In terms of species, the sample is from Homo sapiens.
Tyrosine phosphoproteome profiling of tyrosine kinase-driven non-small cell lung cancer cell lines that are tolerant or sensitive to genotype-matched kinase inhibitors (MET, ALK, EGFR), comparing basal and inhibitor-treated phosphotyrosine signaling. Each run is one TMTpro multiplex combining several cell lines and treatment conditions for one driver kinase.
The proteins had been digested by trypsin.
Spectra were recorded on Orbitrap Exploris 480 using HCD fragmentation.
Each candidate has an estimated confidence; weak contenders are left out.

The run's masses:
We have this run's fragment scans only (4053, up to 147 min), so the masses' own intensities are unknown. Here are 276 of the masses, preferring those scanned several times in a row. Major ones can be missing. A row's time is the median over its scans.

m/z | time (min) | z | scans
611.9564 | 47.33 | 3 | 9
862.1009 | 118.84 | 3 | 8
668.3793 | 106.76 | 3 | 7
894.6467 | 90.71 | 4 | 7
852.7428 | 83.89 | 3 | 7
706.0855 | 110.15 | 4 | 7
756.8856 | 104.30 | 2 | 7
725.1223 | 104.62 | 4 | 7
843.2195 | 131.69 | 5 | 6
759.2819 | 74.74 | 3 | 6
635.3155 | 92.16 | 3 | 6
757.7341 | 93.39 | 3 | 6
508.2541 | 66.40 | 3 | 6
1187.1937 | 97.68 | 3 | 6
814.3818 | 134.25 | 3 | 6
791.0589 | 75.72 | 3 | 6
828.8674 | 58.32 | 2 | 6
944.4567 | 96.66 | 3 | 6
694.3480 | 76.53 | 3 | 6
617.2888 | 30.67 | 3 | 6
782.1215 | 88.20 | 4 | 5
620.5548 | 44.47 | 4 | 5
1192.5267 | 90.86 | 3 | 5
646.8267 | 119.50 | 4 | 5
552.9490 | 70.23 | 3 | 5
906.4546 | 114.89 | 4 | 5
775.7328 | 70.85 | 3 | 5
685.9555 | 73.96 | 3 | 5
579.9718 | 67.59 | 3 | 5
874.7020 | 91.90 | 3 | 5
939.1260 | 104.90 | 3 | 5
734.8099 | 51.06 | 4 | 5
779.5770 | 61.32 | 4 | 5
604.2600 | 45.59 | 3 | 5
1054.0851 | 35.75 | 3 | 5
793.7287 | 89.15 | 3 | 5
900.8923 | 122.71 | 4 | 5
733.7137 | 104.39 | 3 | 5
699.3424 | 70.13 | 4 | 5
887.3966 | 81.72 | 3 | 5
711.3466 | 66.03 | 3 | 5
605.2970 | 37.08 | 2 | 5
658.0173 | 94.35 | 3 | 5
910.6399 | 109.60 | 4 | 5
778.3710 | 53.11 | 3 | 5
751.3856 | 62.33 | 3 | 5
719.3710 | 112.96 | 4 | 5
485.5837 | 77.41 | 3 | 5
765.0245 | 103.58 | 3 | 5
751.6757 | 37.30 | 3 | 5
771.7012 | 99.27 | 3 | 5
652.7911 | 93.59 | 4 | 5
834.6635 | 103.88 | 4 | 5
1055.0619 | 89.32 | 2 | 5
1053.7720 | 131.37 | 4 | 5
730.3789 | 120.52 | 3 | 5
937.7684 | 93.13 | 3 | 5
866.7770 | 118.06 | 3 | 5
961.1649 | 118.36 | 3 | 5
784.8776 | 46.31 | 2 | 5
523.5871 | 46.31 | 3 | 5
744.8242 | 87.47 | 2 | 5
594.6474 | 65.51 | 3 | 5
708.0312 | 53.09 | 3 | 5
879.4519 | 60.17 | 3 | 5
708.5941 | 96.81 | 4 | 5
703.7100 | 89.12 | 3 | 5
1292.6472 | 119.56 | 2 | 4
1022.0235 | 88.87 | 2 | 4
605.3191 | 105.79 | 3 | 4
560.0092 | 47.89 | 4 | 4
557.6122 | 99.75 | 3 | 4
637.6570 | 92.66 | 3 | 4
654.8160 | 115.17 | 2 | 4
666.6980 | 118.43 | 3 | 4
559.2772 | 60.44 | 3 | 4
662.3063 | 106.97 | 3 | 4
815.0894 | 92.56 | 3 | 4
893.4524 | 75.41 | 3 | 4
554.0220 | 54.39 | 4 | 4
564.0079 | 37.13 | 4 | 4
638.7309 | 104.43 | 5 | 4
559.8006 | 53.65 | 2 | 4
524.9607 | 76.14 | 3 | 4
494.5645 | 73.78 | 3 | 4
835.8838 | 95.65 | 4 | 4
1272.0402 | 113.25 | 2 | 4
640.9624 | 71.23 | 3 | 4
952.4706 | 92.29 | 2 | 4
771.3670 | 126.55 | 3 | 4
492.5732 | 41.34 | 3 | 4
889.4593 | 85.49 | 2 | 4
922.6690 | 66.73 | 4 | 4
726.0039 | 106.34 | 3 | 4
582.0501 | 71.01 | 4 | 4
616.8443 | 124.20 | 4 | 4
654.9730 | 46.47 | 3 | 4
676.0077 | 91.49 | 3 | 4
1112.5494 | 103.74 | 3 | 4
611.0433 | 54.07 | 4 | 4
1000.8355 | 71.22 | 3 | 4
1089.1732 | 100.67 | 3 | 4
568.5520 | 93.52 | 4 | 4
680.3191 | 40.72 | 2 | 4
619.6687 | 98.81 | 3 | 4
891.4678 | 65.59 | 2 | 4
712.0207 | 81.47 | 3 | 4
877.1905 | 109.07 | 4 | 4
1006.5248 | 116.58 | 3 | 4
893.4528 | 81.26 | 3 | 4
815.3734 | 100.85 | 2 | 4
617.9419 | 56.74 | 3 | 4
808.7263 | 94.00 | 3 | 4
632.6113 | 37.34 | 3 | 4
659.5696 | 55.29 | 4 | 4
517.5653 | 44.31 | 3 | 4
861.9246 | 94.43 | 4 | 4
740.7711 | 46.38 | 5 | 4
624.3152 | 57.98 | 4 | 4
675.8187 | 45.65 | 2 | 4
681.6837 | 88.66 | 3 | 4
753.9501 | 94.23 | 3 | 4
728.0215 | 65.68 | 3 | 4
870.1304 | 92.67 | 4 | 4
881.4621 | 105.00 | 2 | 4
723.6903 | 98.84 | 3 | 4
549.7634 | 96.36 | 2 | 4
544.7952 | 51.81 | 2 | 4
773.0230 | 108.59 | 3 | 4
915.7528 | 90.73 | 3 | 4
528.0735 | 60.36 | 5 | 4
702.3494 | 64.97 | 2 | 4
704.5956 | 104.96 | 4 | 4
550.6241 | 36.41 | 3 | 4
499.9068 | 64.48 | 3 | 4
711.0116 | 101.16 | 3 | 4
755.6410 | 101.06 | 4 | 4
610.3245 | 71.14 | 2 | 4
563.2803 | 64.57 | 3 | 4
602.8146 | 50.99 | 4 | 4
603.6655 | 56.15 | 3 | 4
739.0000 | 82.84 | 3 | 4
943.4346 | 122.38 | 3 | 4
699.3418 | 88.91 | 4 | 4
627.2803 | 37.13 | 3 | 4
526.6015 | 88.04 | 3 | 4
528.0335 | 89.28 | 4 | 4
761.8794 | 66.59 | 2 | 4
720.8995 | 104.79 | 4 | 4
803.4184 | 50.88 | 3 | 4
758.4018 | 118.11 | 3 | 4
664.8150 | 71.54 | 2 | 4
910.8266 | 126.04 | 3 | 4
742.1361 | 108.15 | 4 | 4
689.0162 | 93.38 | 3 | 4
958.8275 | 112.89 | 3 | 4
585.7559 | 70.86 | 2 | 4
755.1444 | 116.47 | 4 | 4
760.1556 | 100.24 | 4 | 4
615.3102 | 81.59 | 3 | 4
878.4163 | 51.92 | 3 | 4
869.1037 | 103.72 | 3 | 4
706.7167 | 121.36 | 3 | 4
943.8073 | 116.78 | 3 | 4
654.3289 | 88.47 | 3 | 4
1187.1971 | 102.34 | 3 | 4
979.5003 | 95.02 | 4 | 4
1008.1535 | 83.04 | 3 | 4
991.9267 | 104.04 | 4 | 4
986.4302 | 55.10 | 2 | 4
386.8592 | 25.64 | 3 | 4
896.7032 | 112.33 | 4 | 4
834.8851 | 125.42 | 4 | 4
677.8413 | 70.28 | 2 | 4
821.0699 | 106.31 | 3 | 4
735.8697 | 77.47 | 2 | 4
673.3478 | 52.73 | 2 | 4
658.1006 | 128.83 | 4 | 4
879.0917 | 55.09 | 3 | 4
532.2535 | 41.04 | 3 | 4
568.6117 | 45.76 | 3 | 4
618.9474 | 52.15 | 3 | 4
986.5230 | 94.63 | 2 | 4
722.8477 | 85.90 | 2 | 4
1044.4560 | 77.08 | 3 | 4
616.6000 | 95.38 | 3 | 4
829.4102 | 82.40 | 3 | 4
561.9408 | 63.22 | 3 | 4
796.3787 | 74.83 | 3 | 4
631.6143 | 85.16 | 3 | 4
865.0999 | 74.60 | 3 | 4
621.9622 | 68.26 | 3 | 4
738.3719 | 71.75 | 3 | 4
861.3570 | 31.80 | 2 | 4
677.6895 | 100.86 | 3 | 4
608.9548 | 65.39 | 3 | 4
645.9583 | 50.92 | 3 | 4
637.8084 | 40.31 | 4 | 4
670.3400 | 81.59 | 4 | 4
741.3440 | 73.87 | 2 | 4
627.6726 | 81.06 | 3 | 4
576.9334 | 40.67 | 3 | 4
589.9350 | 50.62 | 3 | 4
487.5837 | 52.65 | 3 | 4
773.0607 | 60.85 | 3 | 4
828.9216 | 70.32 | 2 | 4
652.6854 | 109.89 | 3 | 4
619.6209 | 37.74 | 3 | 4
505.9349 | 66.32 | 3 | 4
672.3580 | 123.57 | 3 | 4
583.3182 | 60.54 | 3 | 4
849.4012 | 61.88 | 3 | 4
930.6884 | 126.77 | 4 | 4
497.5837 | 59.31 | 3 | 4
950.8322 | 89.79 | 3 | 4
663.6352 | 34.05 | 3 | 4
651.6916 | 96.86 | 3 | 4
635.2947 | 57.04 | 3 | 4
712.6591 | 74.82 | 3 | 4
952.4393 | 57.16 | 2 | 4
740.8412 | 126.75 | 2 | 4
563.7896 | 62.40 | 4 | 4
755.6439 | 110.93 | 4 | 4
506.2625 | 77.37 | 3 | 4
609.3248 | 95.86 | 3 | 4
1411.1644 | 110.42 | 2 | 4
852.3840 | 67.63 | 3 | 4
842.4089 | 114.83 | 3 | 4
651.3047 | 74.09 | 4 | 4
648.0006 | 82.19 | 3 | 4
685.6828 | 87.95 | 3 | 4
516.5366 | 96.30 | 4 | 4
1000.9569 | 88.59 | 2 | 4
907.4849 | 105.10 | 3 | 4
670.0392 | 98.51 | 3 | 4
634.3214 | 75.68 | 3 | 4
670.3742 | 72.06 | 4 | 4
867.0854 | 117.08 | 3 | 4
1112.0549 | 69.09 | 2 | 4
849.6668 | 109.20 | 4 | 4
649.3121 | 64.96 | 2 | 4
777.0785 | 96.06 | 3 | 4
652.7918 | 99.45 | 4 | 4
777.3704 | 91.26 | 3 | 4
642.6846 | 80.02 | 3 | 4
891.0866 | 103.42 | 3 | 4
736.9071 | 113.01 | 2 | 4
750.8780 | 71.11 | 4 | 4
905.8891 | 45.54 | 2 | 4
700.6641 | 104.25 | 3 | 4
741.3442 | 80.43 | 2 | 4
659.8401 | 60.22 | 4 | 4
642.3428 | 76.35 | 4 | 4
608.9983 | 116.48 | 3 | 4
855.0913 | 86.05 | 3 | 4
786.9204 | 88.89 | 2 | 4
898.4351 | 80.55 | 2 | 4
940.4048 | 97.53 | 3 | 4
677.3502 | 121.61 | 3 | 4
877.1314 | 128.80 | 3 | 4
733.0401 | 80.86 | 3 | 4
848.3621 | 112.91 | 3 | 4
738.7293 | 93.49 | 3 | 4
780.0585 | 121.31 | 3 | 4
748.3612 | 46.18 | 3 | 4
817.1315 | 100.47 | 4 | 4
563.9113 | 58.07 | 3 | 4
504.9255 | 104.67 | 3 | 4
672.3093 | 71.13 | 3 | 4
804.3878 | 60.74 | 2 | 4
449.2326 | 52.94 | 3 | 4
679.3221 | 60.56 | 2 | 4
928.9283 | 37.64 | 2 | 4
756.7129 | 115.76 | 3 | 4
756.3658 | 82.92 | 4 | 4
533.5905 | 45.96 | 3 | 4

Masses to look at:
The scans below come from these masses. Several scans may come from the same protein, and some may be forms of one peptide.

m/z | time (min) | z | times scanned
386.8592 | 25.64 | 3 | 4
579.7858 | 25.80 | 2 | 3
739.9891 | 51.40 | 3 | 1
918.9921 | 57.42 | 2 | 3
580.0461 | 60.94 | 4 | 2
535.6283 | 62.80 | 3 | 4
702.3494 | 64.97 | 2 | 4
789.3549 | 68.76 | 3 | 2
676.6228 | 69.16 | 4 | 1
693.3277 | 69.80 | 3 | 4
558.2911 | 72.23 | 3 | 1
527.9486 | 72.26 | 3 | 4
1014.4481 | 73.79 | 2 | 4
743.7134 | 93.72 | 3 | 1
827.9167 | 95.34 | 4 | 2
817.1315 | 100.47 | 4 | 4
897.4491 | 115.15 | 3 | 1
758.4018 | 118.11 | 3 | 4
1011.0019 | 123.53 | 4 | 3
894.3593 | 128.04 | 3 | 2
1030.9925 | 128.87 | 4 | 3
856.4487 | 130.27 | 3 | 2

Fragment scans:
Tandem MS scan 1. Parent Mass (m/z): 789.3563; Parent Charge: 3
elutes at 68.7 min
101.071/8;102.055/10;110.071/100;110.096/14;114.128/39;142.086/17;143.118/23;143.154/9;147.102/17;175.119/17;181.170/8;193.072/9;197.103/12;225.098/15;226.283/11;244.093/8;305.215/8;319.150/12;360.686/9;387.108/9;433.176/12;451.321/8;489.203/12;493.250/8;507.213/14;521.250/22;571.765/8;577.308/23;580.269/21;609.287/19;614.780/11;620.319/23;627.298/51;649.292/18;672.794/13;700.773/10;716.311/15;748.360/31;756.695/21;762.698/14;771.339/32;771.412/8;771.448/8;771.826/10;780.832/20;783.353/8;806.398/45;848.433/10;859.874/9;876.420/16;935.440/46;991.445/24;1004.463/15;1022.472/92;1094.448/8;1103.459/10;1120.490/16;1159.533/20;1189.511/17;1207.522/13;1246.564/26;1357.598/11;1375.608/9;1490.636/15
Likeliest peptide: (tmtpro)-Y(ph)TVQDESHSEWVSC(cam)VR
Certainty: high, 99%
Assignments:
101.071: Q immonium
102.055: E immonium
110.071: H immonium
175.119: y1
197.103: int. SH-CO
225.098: int. SH
244.093: int. QD
305.215: intact tag
521.250: y4
580.269: y9++
614.780: y10-H2O++
620.319: y5
649.292: b2
672.794: b8++
716.311: b9++
748.360: b3
756.695: prec-H3PO4+++
771.826: b10-H2O++
780.832: b10++
783.353: prec-H2O+++
806.398: y6
876.420: b4
935.440: y7
991.445: b5
1004.463: y8-H2O
1022.472: y8
1103.459: b6-NH3
1120.490: b6
1159.533: y9
1189.511: b7-H2O
1207.522: b7
1246.564: y10
1357.598: y11-H2O
1375.608: y11
1490.636: y12

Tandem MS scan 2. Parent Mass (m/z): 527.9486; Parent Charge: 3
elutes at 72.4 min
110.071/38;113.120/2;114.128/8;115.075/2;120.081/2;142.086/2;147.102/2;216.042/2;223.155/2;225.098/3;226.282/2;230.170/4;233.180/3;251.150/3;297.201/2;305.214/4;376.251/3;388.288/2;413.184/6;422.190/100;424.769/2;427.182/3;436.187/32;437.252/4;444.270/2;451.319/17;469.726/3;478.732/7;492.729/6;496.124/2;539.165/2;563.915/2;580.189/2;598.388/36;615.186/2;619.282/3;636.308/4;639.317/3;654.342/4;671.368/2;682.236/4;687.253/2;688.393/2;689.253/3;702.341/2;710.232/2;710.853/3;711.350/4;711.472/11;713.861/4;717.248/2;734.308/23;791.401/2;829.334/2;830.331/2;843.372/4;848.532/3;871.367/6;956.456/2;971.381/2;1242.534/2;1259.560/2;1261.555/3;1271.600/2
Likeliest peptide: (tmtpro)-AY(ph)DHLFK(tmtpro)
Certainty: high, 99%
Assignments:
110.071: H immonium
120.081: F immonium
216.042: Y(ph) immonium
223.155: int. HL-CO
251.150: int. HL
305.214: intact tag
376.251: b1
424.769: y4++
427.182: b4-H2O++
436.187: b4++
451.319: y1
492.729: b5++
496.124: int. Y(ph)DH
598.388: y2
619.282: b2
711.472: y3
734.308: b3
843.372: a4
848.532: y4
871.367: b4

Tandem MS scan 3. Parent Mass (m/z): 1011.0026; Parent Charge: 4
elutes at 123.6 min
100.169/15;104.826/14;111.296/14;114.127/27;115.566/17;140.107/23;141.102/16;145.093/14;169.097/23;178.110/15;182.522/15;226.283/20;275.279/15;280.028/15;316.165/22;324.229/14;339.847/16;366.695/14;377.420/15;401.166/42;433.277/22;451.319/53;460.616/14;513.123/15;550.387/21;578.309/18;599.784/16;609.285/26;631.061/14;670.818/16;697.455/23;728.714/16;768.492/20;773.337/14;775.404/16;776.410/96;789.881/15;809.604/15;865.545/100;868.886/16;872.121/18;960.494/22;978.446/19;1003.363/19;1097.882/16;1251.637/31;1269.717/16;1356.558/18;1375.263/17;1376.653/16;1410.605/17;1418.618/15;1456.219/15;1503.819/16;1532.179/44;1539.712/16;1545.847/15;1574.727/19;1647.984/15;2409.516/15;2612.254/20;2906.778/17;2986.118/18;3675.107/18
Likeliest peptide: (tmtpro)-DASPTPSTDAEYPANGSGADRIY(ph)DLNIPAFVK(tmtpro)
Certainty: fairly high, 85%
Assignments:
316.165: int. PAF
401.166: int. PSTD
433.277: y5++
451.319: y1
550.387: y2
578.309: b3
697.455: y3
768.492: y4
776.410: b5
865.545: y5
960.494: b7
1251.637: y20++
1376.653: b11
1418.618: b24++
1532.179: b26++
1539.712: b12

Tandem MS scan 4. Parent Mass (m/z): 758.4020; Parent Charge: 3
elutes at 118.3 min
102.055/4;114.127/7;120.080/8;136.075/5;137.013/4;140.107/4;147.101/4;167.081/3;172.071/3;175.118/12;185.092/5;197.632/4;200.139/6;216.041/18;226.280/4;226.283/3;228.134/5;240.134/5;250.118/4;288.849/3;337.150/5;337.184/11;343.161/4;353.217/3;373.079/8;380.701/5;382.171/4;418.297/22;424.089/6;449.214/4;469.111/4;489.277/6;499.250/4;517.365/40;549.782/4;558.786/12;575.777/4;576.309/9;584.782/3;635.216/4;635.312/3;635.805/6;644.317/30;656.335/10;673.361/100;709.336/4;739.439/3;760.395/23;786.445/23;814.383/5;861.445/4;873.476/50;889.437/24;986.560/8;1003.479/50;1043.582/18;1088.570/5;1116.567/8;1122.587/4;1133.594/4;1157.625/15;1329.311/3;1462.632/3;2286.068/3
Likeliest peptide: (tmtpro)-LVY(ph)ENINGLSIPSASGVR
Certainty: high, 99%
Assignments:
102.055: E immonium
136.075: Y immonium
167.081: int. PS-H2O
172.071: int. NG
175.118: y1
185.092: int. PS
200.139: int. NI-CO
216.041: Y(ph) immonium
228.134: int. NI
337.184: y7++
343.161: int. PSAS
373.079: int. Y(ph)E
418.297: b1
489.277: y5
499.250: int. PSASGV
517.365: b2
576.309: y6
656.335: y7-NH3
673.361: y7
760.395: b3
786.445: y8
861.445: a4
873.476: y9
889.437: b4
986.560: y10
1003.479: b5
1043.582: y11
1088.570: a6
1116.567: b6
1157.625: y12

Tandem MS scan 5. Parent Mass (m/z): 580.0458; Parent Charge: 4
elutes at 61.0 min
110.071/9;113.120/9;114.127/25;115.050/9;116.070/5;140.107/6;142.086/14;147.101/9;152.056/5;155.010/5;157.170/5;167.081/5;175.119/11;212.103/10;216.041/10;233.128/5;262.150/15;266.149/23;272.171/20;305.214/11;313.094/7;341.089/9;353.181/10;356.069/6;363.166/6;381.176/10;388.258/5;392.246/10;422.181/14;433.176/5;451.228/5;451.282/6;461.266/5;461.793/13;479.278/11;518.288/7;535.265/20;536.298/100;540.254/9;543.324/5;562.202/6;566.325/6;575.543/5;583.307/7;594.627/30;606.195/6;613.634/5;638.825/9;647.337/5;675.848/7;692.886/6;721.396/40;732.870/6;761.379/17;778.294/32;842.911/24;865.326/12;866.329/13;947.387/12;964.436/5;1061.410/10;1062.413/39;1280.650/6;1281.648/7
Likeliest peptide: (tmtpro)-SSGPYGGGGQY(ph)FAK(tmtpro)PR
Certainty: high, 99%
Assignments:
175.119: y1
216.041: Y(ph) immonium
272.171: y2
305.214: intact tag
388.258: y4++
392.246: b1
451.282: a2
461.266: b2-H2O
461.793: y5++
479.278: b2
518.288: b3-H2O
536.298: b3
575.543: prec-H2O++++
583.307: y6++
594.627: y13+++
613.634: y14+++
638.825: y7-NH3++
647.337: y7++
675.848: y8++
732.870: y10++
761.379: y11++
842.911: y12++

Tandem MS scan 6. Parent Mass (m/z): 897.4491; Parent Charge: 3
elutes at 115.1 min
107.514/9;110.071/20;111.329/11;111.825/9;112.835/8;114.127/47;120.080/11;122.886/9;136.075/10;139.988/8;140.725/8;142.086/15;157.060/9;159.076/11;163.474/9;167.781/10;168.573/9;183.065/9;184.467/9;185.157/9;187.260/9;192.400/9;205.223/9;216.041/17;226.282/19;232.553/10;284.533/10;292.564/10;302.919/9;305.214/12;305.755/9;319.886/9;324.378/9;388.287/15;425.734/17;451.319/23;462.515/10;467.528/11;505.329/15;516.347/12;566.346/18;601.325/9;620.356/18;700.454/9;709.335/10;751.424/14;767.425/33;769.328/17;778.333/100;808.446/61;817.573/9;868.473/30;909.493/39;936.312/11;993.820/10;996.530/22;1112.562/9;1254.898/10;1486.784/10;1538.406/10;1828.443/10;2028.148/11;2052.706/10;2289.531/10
Likeliest peptide: (tmtpro)-TVDFTQDSNY(ph)LLTGGQDK(tmtpro)
Certainty: fairly high, 90%
Alternative assignments: (tmtpro)-TVDFTQDS(ph)NYLLTGGQDK(tmtpro) (very low, 5%)
These differ only in where the modification sits.
Assignments (first sequence):
120.080: F immonium
136.075: Y immonium
216.041: Y(ph) immonium
305.214: intact tag
451.319: y1
505.329: b2
566.346: y2
620.356: b3
751.424: y4
767.425: b4
808.446: y5
868.473: b5
909.493: y6
996.530: b6

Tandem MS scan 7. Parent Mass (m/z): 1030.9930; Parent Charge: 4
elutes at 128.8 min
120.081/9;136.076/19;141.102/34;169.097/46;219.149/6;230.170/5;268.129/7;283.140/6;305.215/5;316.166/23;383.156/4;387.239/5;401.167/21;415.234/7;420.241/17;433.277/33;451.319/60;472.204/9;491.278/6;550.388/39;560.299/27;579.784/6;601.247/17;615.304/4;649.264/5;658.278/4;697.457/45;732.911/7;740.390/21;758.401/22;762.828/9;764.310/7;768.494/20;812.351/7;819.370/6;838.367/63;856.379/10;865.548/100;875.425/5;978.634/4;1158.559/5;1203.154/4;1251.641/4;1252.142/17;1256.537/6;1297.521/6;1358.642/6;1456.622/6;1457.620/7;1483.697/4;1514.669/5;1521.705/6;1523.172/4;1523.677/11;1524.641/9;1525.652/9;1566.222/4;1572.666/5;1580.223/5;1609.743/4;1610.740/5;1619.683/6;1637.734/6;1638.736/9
Compared with scan 3, this peptide measures about 79.96 Da heavier. Recurring here: that scan's y1, y2, y3, y4, y5, y5++ and y20++. Moved by the same mass: scan 3's b3 to 658.278, b5 to 856.379, b11 to 1456.622, b12 to 1619.683.
Likeliest peptide: (tmtpro)-DAS(ph)PTPSTDAEYPANGSGADRIY(ph)DLNIPAFVK(tmtpro)
Certainty: medium, 80%
Alternative assignments: (tmtpro)-DAS(ph)PTPSTDAEYPANGS(ph)GADRIYDLNIPAFVK(tmtpro) (very low, 5%)
These differ only in where the modification sits.
Assignments (first sequence):
120.081: F immonium
136.076: Y immonium
141.102: int. PA-CO
169.097: int. PA
283.140: int. PAN
305.215: intact tag
316.166: int. PAF
401.167: int. PSTD
415.234: int. PAFV
420.241: b1
433.277: y5++
451.319: y1
472.204: int. PSTDA
491.278: b2
550.388: y2
560.299: b3-H3PO4
601.247: int. PSTDAE
658.278: b3
697.457: y3
758.401: b5-H3PO4
768.494: y4
838.367: b5-H2O
856.379: b5
865.548: y5
978.634: y6
1158.559: b9-H3PO4
1251.641: y20++
1256.537: b9
1358.642: b11-H3PO4
1456.622: b11
1457.620: b11 13C
1521.705: b12-H3PO4
1523.172: b26-H3PO4++
1523.677: b26-H3PO4++ 13C
1619.683: b12

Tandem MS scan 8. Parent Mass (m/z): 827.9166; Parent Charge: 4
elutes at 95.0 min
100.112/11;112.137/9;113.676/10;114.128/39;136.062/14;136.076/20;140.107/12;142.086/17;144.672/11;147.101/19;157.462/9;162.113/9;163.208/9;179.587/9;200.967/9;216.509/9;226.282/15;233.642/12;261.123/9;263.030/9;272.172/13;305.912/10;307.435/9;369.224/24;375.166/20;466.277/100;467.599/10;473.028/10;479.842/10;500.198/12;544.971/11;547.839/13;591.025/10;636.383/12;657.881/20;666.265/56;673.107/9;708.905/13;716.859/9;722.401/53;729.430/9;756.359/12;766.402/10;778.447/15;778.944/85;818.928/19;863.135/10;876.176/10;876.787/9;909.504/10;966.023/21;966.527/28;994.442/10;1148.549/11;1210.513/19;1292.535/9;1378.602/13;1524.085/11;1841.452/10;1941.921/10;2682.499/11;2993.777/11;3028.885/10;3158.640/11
Likeliest peptide: (tmtpro)-VK(tmtpro)EEGYELPYNPATDDY(ph)AVPPPR
Certainty: high, 99%
Assignments:
136.076: Y immonium
233.642: y4++
272.172: y2
369.224: y3
375.166: int. PYN
466.277: y4
500.198: int. PATDD
547.839: b4++
636.383: y6
657.881: b6++
722.401: b7++
778.944: b8++
966.023: b11++
966.527: b11++ 13C
994.442: y8
1210.513: y10
1378.602: y12

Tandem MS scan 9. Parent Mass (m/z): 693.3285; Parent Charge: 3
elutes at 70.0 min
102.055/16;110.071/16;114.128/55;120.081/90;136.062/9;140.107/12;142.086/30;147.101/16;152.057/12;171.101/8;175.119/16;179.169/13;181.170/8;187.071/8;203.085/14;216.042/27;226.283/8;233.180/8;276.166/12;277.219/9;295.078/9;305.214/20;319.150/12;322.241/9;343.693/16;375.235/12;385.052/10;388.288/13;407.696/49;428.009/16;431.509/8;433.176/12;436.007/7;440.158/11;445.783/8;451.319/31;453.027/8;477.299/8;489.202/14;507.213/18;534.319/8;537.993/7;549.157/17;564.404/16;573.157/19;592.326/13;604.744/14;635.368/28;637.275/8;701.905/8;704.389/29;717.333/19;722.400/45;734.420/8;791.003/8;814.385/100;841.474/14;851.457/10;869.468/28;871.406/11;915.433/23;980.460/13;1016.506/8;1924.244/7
Likeliest peptide: (tmtpro)-TAGTSFM(ox)M(ox)TPY(ph)VVTR
Certainty: high, 99%
Assignments:
120.081: F immonium
175.119: y1
216.042: Y(ph) immonium
276.166: y2
295.078: int. M(ox)M(ox)
305.214: intact tag
375.235: y3
407.696: y6++
440.158: int. PY(ph)V
477.299: b2
534.319: b3
635.368: b4
704.389: b5-H2O
717.333: y5
722.400: b5
814.385: y6
841.474: a6
851.457: b6-H2O
869.468: b6
915.433: y7
1016.506: b7

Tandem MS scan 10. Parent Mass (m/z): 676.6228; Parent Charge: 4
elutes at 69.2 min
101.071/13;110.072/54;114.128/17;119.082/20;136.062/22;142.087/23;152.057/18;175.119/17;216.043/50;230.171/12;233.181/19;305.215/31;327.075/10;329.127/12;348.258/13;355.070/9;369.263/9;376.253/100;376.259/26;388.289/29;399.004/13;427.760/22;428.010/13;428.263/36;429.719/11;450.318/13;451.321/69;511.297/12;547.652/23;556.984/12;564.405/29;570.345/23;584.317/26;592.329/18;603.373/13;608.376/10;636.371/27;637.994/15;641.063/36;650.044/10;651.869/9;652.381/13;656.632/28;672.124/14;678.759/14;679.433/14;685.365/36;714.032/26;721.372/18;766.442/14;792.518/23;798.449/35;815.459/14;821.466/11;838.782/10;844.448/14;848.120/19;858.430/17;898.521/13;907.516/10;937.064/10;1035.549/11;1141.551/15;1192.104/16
Likeliest peptide: (tmtpro)-ASEEHLK(tmtpro)QHY(ph)IDLK(tmtpro)
Certainty: high, 99%
Assignments:
101.071: Q immonium
110.072: H immonium
216.043: Y(ph) immonium
305.215: intact tag
348.258: a1
376.253: b1
429.719: b5++
451.321: y1
511.297: b8+++
556.984: b9+++
564.405: y2
592.329: b3
637.994: b10+++
672.124: prec-H2O++++
679.433: y3
714.032: b12+++
721.372: b4
766.442: b8++
792.518: y4
858.430: b5
1035.549: y5

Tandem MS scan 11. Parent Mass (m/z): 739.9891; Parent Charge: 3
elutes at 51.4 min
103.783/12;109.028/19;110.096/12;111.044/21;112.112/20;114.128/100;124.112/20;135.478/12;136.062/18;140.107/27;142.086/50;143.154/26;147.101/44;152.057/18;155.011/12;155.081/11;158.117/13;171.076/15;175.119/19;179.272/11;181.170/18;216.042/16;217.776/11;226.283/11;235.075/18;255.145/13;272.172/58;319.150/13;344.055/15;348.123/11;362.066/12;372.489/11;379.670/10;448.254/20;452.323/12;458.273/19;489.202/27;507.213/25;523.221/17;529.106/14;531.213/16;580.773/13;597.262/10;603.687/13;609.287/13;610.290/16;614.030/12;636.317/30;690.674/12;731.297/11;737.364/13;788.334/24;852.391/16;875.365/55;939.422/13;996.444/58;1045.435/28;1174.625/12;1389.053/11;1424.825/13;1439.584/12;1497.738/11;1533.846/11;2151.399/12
Likeliest peptide: (tmtpro)-DESTDSGLSM(ox)SSY(ph)SVPR
Certainty: high, 99%
Assignments:
175.119: y1
216.042: Y(ph) immonium
255.145: y2-NH3
272.172: y2
458.273: y4
636.317: b3
737.364: b4
788.334: y6
852.391: b5
875.365: y7
939.422: b6
996.444: b7
1045.435: y9-CH4SO

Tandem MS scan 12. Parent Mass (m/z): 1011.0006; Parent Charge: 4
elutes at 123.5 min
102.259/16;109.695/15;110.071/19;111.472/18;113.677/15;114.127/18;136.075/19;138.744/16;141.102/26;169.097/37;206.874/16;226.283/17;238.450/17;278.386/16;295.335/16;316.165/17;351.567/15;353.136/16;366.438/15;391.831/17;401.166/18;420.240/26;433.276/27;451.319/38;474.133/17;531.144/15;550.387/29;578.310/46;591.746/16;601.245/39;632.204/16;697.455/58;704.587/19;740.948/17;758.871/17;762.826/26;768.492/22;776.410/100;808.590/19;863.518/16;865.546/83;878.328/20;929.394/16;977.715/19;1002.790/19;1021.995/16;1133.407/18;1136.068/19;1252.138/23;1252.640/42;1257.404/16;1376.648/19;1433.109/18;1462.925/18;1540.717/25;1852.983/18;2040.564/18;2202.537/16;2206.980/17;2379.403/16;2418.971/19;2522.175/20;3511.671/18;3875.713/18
Same precursor as scan 3 and at about the same time. Recurring here: scan 3's b5, b11, y1, y2, y3, y4, y5 and y5++.
Likeliest peptide: (tmtpro)-DASPTPSTDAEYPANGSGADRIY(ph)DLNIPAFVK(tmtpro)
Certainty: low, 55%
Alternative assignments: (tmtpro)-DASPTPSTDAEY(ph)PANGSGADRIYDLNIPAFVK(tmtpro) (very low, 30%); (tmtpro)-DASPTPSTDAEYPANGS(ph)GADRIYDLNIPAFVK(tmtpro) (very low, 5%)
These differ only in where the modification sits.
Assignments (first sequence):
136.075: Y immonium
316.165: int. PAF
401.166: int. PSTD
420.240: b1
433.276: y5++
451.319: y1
550.387: y2
578.310: b3
601.245: int. PSTDAE
697.455: y3
768.492: y4
776.410: b5
865.546: y5
1376.648: b11

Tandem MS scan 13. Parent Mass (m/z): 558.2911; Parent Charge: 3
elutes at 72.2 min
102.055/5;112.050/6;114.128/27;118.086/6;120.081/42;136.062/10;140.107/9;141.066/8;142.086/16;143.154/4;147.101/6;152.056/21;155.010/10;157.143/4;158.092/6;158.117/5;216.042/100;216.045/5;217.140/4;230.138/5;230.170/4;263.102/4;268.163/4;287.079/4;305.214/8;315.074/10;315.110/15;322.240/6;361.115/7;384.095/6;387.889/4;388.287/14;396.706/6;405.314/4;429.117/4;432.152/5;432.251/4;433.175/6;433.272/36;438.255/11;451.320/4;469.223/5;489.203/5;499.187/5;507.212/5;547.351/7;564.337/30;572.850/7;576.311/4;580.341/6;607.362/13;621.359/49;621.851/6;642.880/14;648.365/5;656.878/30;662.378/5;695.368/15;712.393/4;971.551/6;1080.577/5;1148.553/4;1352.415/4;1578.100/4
Likeliest peptide: (tmtpro)-QFDK(tmtpro)NAY(ph)V
Certainty: high, 99%
Assignments:
118.086: y1
120.081: F immonium
216.042: Y(ph) immonium
305.214: intact tag
361.115: y2
429.117: int. NAY(ph)
432.152: y3
433.272: b1
564.337: b4++
580.341: b2
621.359: b5++
648.365: b6-NH3++
656.878: b6++
662.378: int. DK(tmtpro)N
695.368: b3

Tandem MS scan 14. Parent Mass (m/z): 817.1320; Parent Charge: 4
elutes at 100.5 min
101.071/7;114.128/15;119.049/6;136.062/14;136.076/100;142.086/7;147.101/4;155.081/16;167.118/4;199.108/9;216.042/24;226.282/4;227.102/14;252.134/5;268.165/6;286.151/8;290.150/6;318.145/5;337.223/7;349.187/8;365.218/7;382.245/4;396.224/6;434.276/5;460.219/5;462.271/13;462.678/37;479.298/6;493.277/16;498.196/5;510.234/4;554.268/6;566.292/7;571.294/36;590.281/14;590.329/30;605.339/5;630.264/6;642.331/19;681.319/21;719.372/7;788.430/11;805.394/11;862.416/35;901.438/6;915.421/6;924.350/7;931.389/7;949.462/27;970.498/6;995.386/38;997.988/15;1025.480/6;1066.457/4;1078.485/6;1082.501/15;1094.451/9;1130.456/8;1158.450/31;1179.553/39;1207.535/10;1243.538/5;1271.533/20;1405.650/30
Likeliest peptide: (tmtpro)-GGM(ox)DY(ph)AYIPPPGLQPEPGYGYAPNQGR
Certainty: high, 99%
Assignments:
101.071: Q immonium
136.076: Y immonium
155.081: int. PG
199.108: int. PE-CO
216.042: Y(ph) immonium
227.102: int. PE
252.134: int. PPG
268.165: int. PGL
286.151: y5++
318.145: int. PGY
349.187: int. PPPG
365.218: int. PPGL
396.224: int. PGLQ
462.271: int. PPPGL
493.277: int. PPGLQ
554.268: y5-NH3
566.292: b3
571.294: y5
590.281: y11++
590.329: int. PPPGLQ
642.331: y6
681.319: b4
805.394: y7
862.416: y8
924.350: b5
931.389: b6-CH4SO
949.462: y18++
995.386: b6
997.988: y19++
1025.480: y9
1082.501: y10
1094.451: b7-CH4SO
1130.456: a7
1158.450: b7
1179.553: y11
1207.535: b8-CH4SO
1243.538: a8
1271.533: b8
1405.650: y13

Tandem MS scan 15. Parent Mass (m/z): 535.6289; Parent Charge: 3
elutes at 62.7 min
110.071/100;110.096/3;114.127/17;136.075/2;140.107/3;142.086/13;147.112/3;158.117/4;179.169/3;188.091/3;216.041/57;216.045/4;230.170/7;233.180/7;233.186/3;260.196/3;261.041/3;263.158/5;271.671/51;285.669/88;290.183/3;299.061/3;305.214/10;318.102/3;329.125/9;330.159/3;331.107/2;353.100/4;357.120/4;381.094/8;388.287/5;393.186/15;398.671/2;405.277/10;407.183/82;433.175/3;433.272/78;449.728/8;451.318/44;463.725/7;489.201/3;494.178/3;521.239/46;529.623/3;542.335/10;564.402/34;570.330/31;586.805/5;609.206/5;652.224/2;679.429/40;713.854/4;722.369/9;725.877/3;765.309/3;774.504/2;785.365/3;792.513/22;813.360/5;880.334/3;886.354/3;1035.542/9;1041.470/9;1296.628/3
Compared with scan 10, the neutral mass is about 1098.60 Da lighter. Shared peaks include that scan's y1, y2, y3, y4 and y5.
Likeliest peptide: (tmtpro)-QHY(ph)IDLK(tmtpro)
Certainty: high, 99%
Assignments:
110.071: H immonium
136.075: Y immonium
216.041: Y(ph) immonium
285.669: b2++
305.214: intact tag
329.125: int. Y(ph)I-CO
353.100: int. HY(ph)-CO
357.120: int. Y(ph)I
381.094: int. HY(ph)
398.671: b3-NH3++
405.277: a1
407.183: b3++
433.272: b1
451.318: y1
463.725: b4++
494.178: int. HY(ph)I
521.239: b5++
529.623: prec-H2O+++
542.335: a2
564.402: y2
570.330: b2
586.805: y6++
609.206: int. HY(ph)ID
679.429: y3
774.504: y4-H2O
785.365: a3
792.513: y4
813.360: b3
1035.542: y5
1041.470: b5

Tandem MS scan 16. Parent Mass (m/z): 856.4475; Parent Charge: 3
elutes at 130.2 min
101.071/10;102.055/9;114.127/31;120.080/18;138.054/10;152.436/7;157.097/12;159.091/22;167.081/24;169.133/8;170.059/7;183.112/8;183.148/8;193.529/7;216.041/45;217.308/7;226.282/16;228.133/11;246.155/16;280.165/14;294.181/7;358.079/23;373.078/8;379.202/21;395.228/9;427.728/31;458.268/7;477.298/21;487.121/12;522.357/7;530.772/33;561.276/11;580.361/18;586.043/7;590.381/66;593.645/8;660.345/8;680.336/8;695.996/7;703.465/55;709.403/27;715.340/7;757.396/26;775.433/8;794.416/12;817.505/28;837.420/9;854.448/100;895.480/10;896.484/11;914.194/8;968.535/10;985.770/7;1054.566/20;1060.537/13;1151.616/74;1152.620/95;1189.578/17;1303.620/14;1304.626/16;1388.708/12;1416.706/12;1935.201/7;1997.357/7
Likeliest peptide: (tmtpro)-TALLNY(ph)ENLPSLPPVWEAR
Certainty: high, 99%
Assignments:
102.055: E immonium
159.091: W immonium
216.041: Y(ph) immonium
228.133: int. LN
246.155: y2
294.181: int. PPV
358.079: int. NY(ph)
373.078: int. Y(ph)E
379.202: y6++
395.228: int. PSLP
427.728: y7++
477.298: b2
487.121: int. NY(ph)E
561.276: y4
590.381: b3
660.345: y5
680.336: int. PPVWEA
703.465: b4
757.396: y6
817.505: b5
837.420: y7-NH3
854.448: y7
1054.566: y9
1060.537: b6
1151.616: y10
1152.620: y10 13C
1189.578: b7
1303.620: b8
1304.626: b8 13C
1388.708: a9
1416.706: b9

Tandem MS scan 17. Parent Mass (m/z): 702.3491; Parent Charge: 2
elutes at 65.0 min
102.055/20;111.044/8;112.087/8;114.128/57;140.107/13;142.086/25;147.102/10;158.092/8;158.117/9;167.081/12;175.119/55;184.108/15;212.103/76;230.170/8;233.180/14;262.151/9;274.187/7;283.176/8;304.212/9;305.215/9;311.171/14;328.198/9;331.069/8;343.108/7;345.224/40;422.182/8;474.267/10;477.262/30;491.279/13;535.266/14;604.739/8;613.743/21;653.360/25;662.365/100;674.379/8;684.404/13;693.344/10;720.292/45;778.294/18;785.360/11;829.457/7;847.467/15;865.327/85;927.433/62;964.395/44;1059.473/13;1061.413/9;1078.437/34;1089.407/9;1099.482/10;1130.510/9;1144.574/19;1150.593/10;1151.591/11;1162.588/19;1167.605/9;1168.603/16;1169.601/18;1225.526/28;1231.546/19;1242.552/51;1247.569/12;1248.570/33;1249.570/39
Likeliest peptide: (tmtpro)-GDY(ph)PLEAVR
Certainty: high, 99%
Assignments:
102.055: E immonium
112.087: R-NH3 immonium
158.092: y1-NH3
175.119: y1
274.187: y2
305.215: intact tag
328.198: y3-NH3
345.224: y3
474.267: y4
477.262: b2
653.360: prec-H3PO4++
684.404: y6
693.344: prec-H2O++
720.292: b3
927.433: y7
1059.473: b6
1130.510: b7

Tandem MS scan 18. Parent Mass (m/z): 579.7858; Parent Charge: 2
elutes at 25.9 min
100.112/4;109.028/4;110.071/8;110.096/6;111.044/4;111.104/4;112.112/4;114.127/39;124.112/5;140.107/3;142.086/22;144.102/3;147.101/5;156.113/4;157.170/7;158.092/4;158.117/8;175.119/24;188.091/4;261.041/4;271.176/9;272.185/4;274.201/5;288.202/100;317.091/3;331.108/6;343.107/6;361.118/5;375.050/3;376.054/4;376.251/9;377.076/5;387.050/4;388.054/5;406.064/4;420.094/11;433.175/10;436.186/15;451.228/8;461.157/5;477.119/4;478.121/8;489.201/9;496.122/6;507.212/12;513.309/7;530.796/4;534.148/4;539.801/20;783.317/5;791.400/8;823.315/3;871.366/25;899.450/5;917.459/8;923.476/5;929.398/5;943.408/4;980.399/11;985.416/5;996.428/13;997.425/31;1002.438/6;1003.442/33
Likeliest peptide: (tmtpro)-AC(cam)S(ph)PALR
Certainty: fairly high, 95%
Assignments:
158.092: y1-NH3
175.119: y1
271.176: y2-NH3
288.202: y2
376.251: b1
496.122: int. C(cam)S(ph)PA
530.796: prec-H3PO4++
783.317: y6
871.366: b5

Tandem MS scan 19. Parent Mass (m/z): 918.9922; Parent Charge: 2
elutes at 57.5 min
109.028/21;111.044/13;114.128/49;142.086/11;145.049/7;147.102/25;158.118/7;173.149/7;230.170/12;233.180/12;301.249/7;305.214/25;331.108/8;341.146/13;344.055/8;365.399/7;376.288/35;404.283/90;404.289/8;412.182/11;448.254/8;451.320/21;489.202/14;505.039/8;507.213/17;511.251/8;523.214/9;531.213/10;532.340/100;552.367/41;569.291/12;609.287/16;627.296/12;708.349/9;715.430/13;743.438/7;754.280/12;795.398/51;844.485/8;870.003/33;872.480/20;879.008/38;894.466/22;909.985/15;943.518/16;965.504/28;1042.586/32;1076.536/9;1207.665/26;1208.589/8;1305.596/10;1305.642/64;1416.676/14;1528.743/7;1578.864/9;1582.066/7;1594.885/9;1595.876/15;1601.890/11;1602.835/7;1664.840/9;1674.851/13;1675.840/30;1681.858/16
Likeliest peptide: (tmtpro)-VQPNEAVY(ph)TK(tmtpro)
Certainty: high, 99%
Assignments:
305.214: intact tag
341.146: int. PNE
376.288: a1
404.283: b1
412.182: int. PNEA
451.320: y1
511.251: int. PNEAV
532.340: b2
552.367: y2
708.349: y9-H2O++
743.438: b4
754.280: int. PNEAVY(ph)
795.398: y3
844.485: a5
870.003: prec-H3PO4++
872.480: b5
894.466: y4
909.985: prec-H2O++
943.518: b6
965.504: y5
1042.586: b7
1076.536: y6-H2O
1208.589: y7
1305.642: y8
1416.676: y9-NH3

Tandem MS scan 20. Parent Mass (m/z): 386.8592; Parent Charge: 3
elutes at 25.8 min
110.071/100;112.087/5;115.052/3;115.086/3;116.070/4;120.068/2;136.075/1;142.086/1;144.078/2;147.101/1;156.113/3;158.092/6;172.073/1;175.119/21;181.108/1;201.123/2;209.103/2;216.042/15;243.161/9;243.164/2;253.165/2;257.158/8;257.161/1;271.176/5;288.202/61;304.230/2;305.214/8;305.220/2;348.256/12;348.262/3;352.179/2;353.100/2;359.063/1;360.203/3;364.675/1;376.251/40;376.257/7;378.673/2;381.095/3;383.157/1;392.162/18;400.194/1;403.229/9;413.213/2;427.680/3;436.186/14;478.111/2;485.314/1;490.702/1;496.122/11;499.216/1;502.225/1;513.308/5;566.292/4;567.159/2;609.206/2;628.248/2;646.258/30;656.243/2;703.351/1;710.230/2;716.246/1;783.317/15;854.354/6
The same neutral mass as scan 18, at another charge and at about the same time. The peaks in common include that scan's b1, y1, y2 and y6.
Likeliest peptide: (tmtpro)-AC(cam)S(ph)PALR
Certainty: medium, 75%
Assignments:
112.087: R-NH3 immonium
158.092: y1-NH3
175.119: y1
271.176: y2-NH3
288.202: y2
305.214: intact tag
348.256: a1
376.251: b1
383.157: y6-H2O++
392.162: y6++
496.122: int. C(cam)S(ph)PA
783.317: y6

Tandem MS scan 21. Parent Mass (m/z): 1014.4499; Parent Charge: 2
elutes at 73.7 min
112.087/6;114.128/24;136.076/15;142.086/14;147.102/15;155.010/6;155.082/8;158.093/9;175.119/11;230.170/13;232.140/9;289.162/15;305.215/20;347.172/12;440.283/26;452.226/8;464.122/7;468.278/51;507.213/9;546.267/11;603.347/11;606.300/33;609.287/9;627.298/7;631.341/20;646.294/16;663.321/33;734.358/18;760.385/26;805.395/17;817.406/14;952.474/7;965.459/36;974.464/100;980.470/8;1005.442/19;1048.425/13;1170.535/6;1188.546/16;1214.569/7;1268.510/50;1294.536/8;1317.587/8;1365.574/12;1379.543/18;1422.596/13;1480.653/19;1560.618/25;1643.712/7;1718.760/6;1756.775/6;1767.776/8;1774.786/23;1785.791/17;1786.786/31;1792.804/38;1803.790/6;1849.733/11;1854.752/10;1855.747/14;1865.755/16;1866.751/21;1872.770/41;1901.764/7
Likeliest peptide: (tmtpro)-YYEGYY(ph)AAGPGYGGR
Certainty: high, 99%
Assignments:
112.087: R-NH3 immonium
136.076: Y immonium
155.082: int. GP
158.093: y1-NH3
175.119: y1
232.140: y2
289.162: y3
305.215: intact tag
440.283: a1
452.226: y4
464.122: int. GYY(ph)
468.278: b1
603.347: a2
606.300: y6
631.341: b2
646.294: y7-NH3
663.321: y7
734.358: y8
760.385: b3
805.395: y9
817.406: b4
952.474: a5
965.459: prec-H3PO4++
980.470: b5
1005.442: prec-H2O++
1048.425: y10
1268.510: y12
1294.536: b7
1365.574: b8
1379.543: y13-H2O
1422.596: b9
1560.618: y14

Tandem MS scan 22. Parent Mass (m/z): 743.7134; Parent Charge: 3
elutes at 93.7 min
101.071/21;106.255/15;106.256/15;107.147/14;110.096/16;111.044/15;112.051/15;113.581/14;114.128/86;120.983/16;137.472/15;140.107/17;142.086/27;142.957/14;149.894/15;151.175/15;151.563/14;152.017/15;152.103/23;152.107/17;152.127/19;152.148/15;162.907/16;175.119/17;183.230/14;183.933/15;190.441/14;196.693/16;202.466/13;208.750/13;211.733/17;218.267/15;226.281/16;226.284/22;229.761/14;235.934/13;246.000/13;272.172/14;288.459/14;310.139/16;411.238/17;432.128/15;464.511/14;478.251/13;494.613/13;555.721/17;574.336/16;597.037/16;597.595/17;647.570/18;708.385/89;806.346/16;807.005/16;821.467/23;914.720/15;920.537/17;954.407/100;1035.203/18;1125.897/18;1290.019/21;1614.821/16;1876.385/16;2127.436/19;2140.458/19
Likeliest peptide: (tmtpro)-STSQLVNLQPDY(ph)INPR
Certainty: fairly high, 90%
Assignments:
101.071: Q immonium
175.119: y1
272.172: y2
708.385: b4
821.467: b5
920.537: b6
954.407: y7

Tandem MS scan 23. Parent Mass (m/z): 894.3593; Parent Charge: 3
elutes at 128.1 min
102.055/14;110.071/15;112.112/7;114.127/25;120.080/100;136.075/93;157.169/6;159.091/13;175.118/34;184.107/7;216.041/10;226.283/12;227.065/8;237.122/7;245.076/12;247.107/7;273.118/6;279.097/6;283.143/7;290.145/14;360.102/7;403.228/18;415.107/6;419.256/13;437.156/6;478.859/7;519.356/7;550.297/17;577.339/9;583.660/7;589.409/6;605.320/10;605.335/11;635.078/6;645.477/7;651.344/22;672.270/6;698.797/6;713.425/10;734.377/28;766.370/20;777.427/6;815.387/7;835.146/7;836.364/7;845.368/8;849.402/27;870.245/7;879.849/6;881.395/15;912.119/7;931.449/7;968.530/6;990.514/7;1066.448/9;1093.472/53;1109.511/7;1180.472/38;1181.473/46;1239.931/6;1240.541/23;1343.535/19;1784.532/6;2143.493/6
Likeliest peptide: (tmtpro)-NWEDEDFYDS(ph)DDDTFLDR
Certainty: fairly high, 95%
Assignments:
102.055: E immonium
120.080: F immonium
136.075: Y immonium
159.091: W immonium
175.118: y1
227.065: int. ED-H2O
245.076: int. ED
273.118: y2-NH3
279.097: int. YD
290.145: y2
360.102: int. DED
403.228: y3
419.256: b1
550.297: y4
577.339: a2
605.335: b2
651.344: y5
672.270: y11-H3PO4++
734.377: b3
766.370: y6
849.402: b4
881.395: y7
1093.472: b6
1180.472: y10-H3PO4
1181.473: y10-H3PO4 13C
1240.541: b7
1343.535: y11-H3PO4

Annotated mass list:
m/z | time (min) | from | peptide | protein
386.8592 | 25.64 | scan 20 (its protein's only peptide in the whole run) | (tmtpro)-AC(cam)S(ph)PALR (uncertain) | GPAT2, if the peptide is right (rests on one peptide)
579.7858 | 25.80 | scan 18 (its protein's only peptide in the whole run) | (tmtpro)-AC(cam)S(ph)PALR | GPAT2 (rests on one peptide)
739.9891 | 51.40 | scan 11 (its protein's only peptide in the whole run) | (tmtpro)-DESTDSGLSM(ox)SSY(ph)SVPR | YAP1 (rests on one peptide)
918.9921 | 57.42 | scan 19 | (tmtpro)-VQPNEAVY(ph)TK(tmtpro) | G6PD
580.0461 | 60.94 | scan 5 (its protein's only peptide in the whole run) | (tmtpro)-SSGPYGGGGQY(ph)FAK(tmtpro)PR | HNRNPA1 (rests on one peptide)
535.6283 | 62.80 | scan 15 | (tmtpro)-QHY(ph)IDLK(tmtpro) | NME2P1 (or a close relative)
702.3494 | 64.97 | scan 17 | (tmtpro)-GDY(ph)PLEAVR | PKM
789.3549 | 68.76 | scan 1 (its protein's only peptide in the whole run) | (tmtpro)-Y(ph)TVQDESHSEWVSC(cam)VR | RACK1 (rests on one peptide)
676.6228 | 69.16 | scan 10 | (tmtpro)-ASEEHLK(tmtpro)QHY(ph)IDLK(tmtpro) | NME2P1 (or a close relative)
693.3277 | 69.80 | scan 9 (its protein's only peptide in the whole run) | (tmtpro)-TAGTSFM(ox)M(ox)TPY(ph)VVTR | MAPK8 (or a close relative) (rests on one peptide)
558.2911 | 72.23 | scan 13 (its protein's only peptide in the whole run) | (tmtpro)-QFDK(tmtpro)NAY(ph)V | CLDN10 (rests on one peptide)
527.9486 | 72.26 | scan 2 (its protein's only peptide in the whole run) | (tmtpro)-AY(ph)DHLFK(tmtpro) | RAB13 (rests on one peptide)
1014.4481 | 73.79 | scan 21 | (tmtpro)-YYEGYY(ph)AAGPGYGGR | LPP
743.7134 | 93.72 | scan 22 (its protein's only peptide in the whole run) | (tmtpro)-STSQLVNLQPDY(ph)INPR | FAM120B (rests on one peptide)
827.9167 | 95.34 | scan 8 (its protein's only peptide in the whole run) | (tmtpro)-VK(tmtpro)EEGYELPYNPATDDY(ph)AVPPPR | DOK1 (rests on one peptide)
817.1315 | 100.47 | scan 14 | (tmtpro)-GGM(ox)DY(ph)AYIPPPGLQPEPGYGYAPNQGR | LPP
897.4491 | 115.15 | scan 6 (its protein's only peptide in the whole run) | (tmtpro)-TVDFTQDSNY(ph)LLTGGQDK(tmtpro) (site uncertain) | STRAP (rests on one peptide)
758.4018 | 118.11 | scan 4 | (tmtpro)-LVY(ph)ENINGLSIPSASGVR | FRS2
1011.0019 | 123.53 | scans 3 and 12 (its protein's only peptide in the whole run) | (tmtpro)-DASPTPSTDAEYPANGSGADRIY(ph)DLNIPAFVK(tmtpro) | NCK2 (rests on one peptide)
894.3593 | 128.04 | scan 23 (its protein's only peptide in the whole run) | (tmtpro)-NWEDEDFYDS(ph)DDDTFLDR | SLC4A1AP (rests on one peptide)
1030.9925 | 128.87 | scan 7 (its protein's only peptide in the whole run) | (tmtpro)-DAS(ph)PTPSTDAEYPANGSGADRIY(ph)DLNIPAFVK(tmtpro) (site uncertain) | NCK2 (rests on one peptide)
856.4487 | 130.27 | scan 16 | (tmtpro)-TALLNY(ph)ENLPSLPPVWEAR | FRS2

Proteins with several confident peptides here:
- Scans 4 and 16: 2 peptides of Fibroblast growth factor receptor substrate 2 (FRS2, Q8WU20). These scans cover residues 304-321 and 344-362 of its 508 residues.
- Scans 10 and 15: 2 peptides of Putative nucleoside diphosphate kinase (NME2P1, O60361). These scans cover residues 28-41 of its 137 residues. Each could also come from a close relative.
- Scans 14 and 21: 2 peptides of Lipoma-preferred partner (LPP, Q93052). These scans cover residues 269-310 of its 612 residues.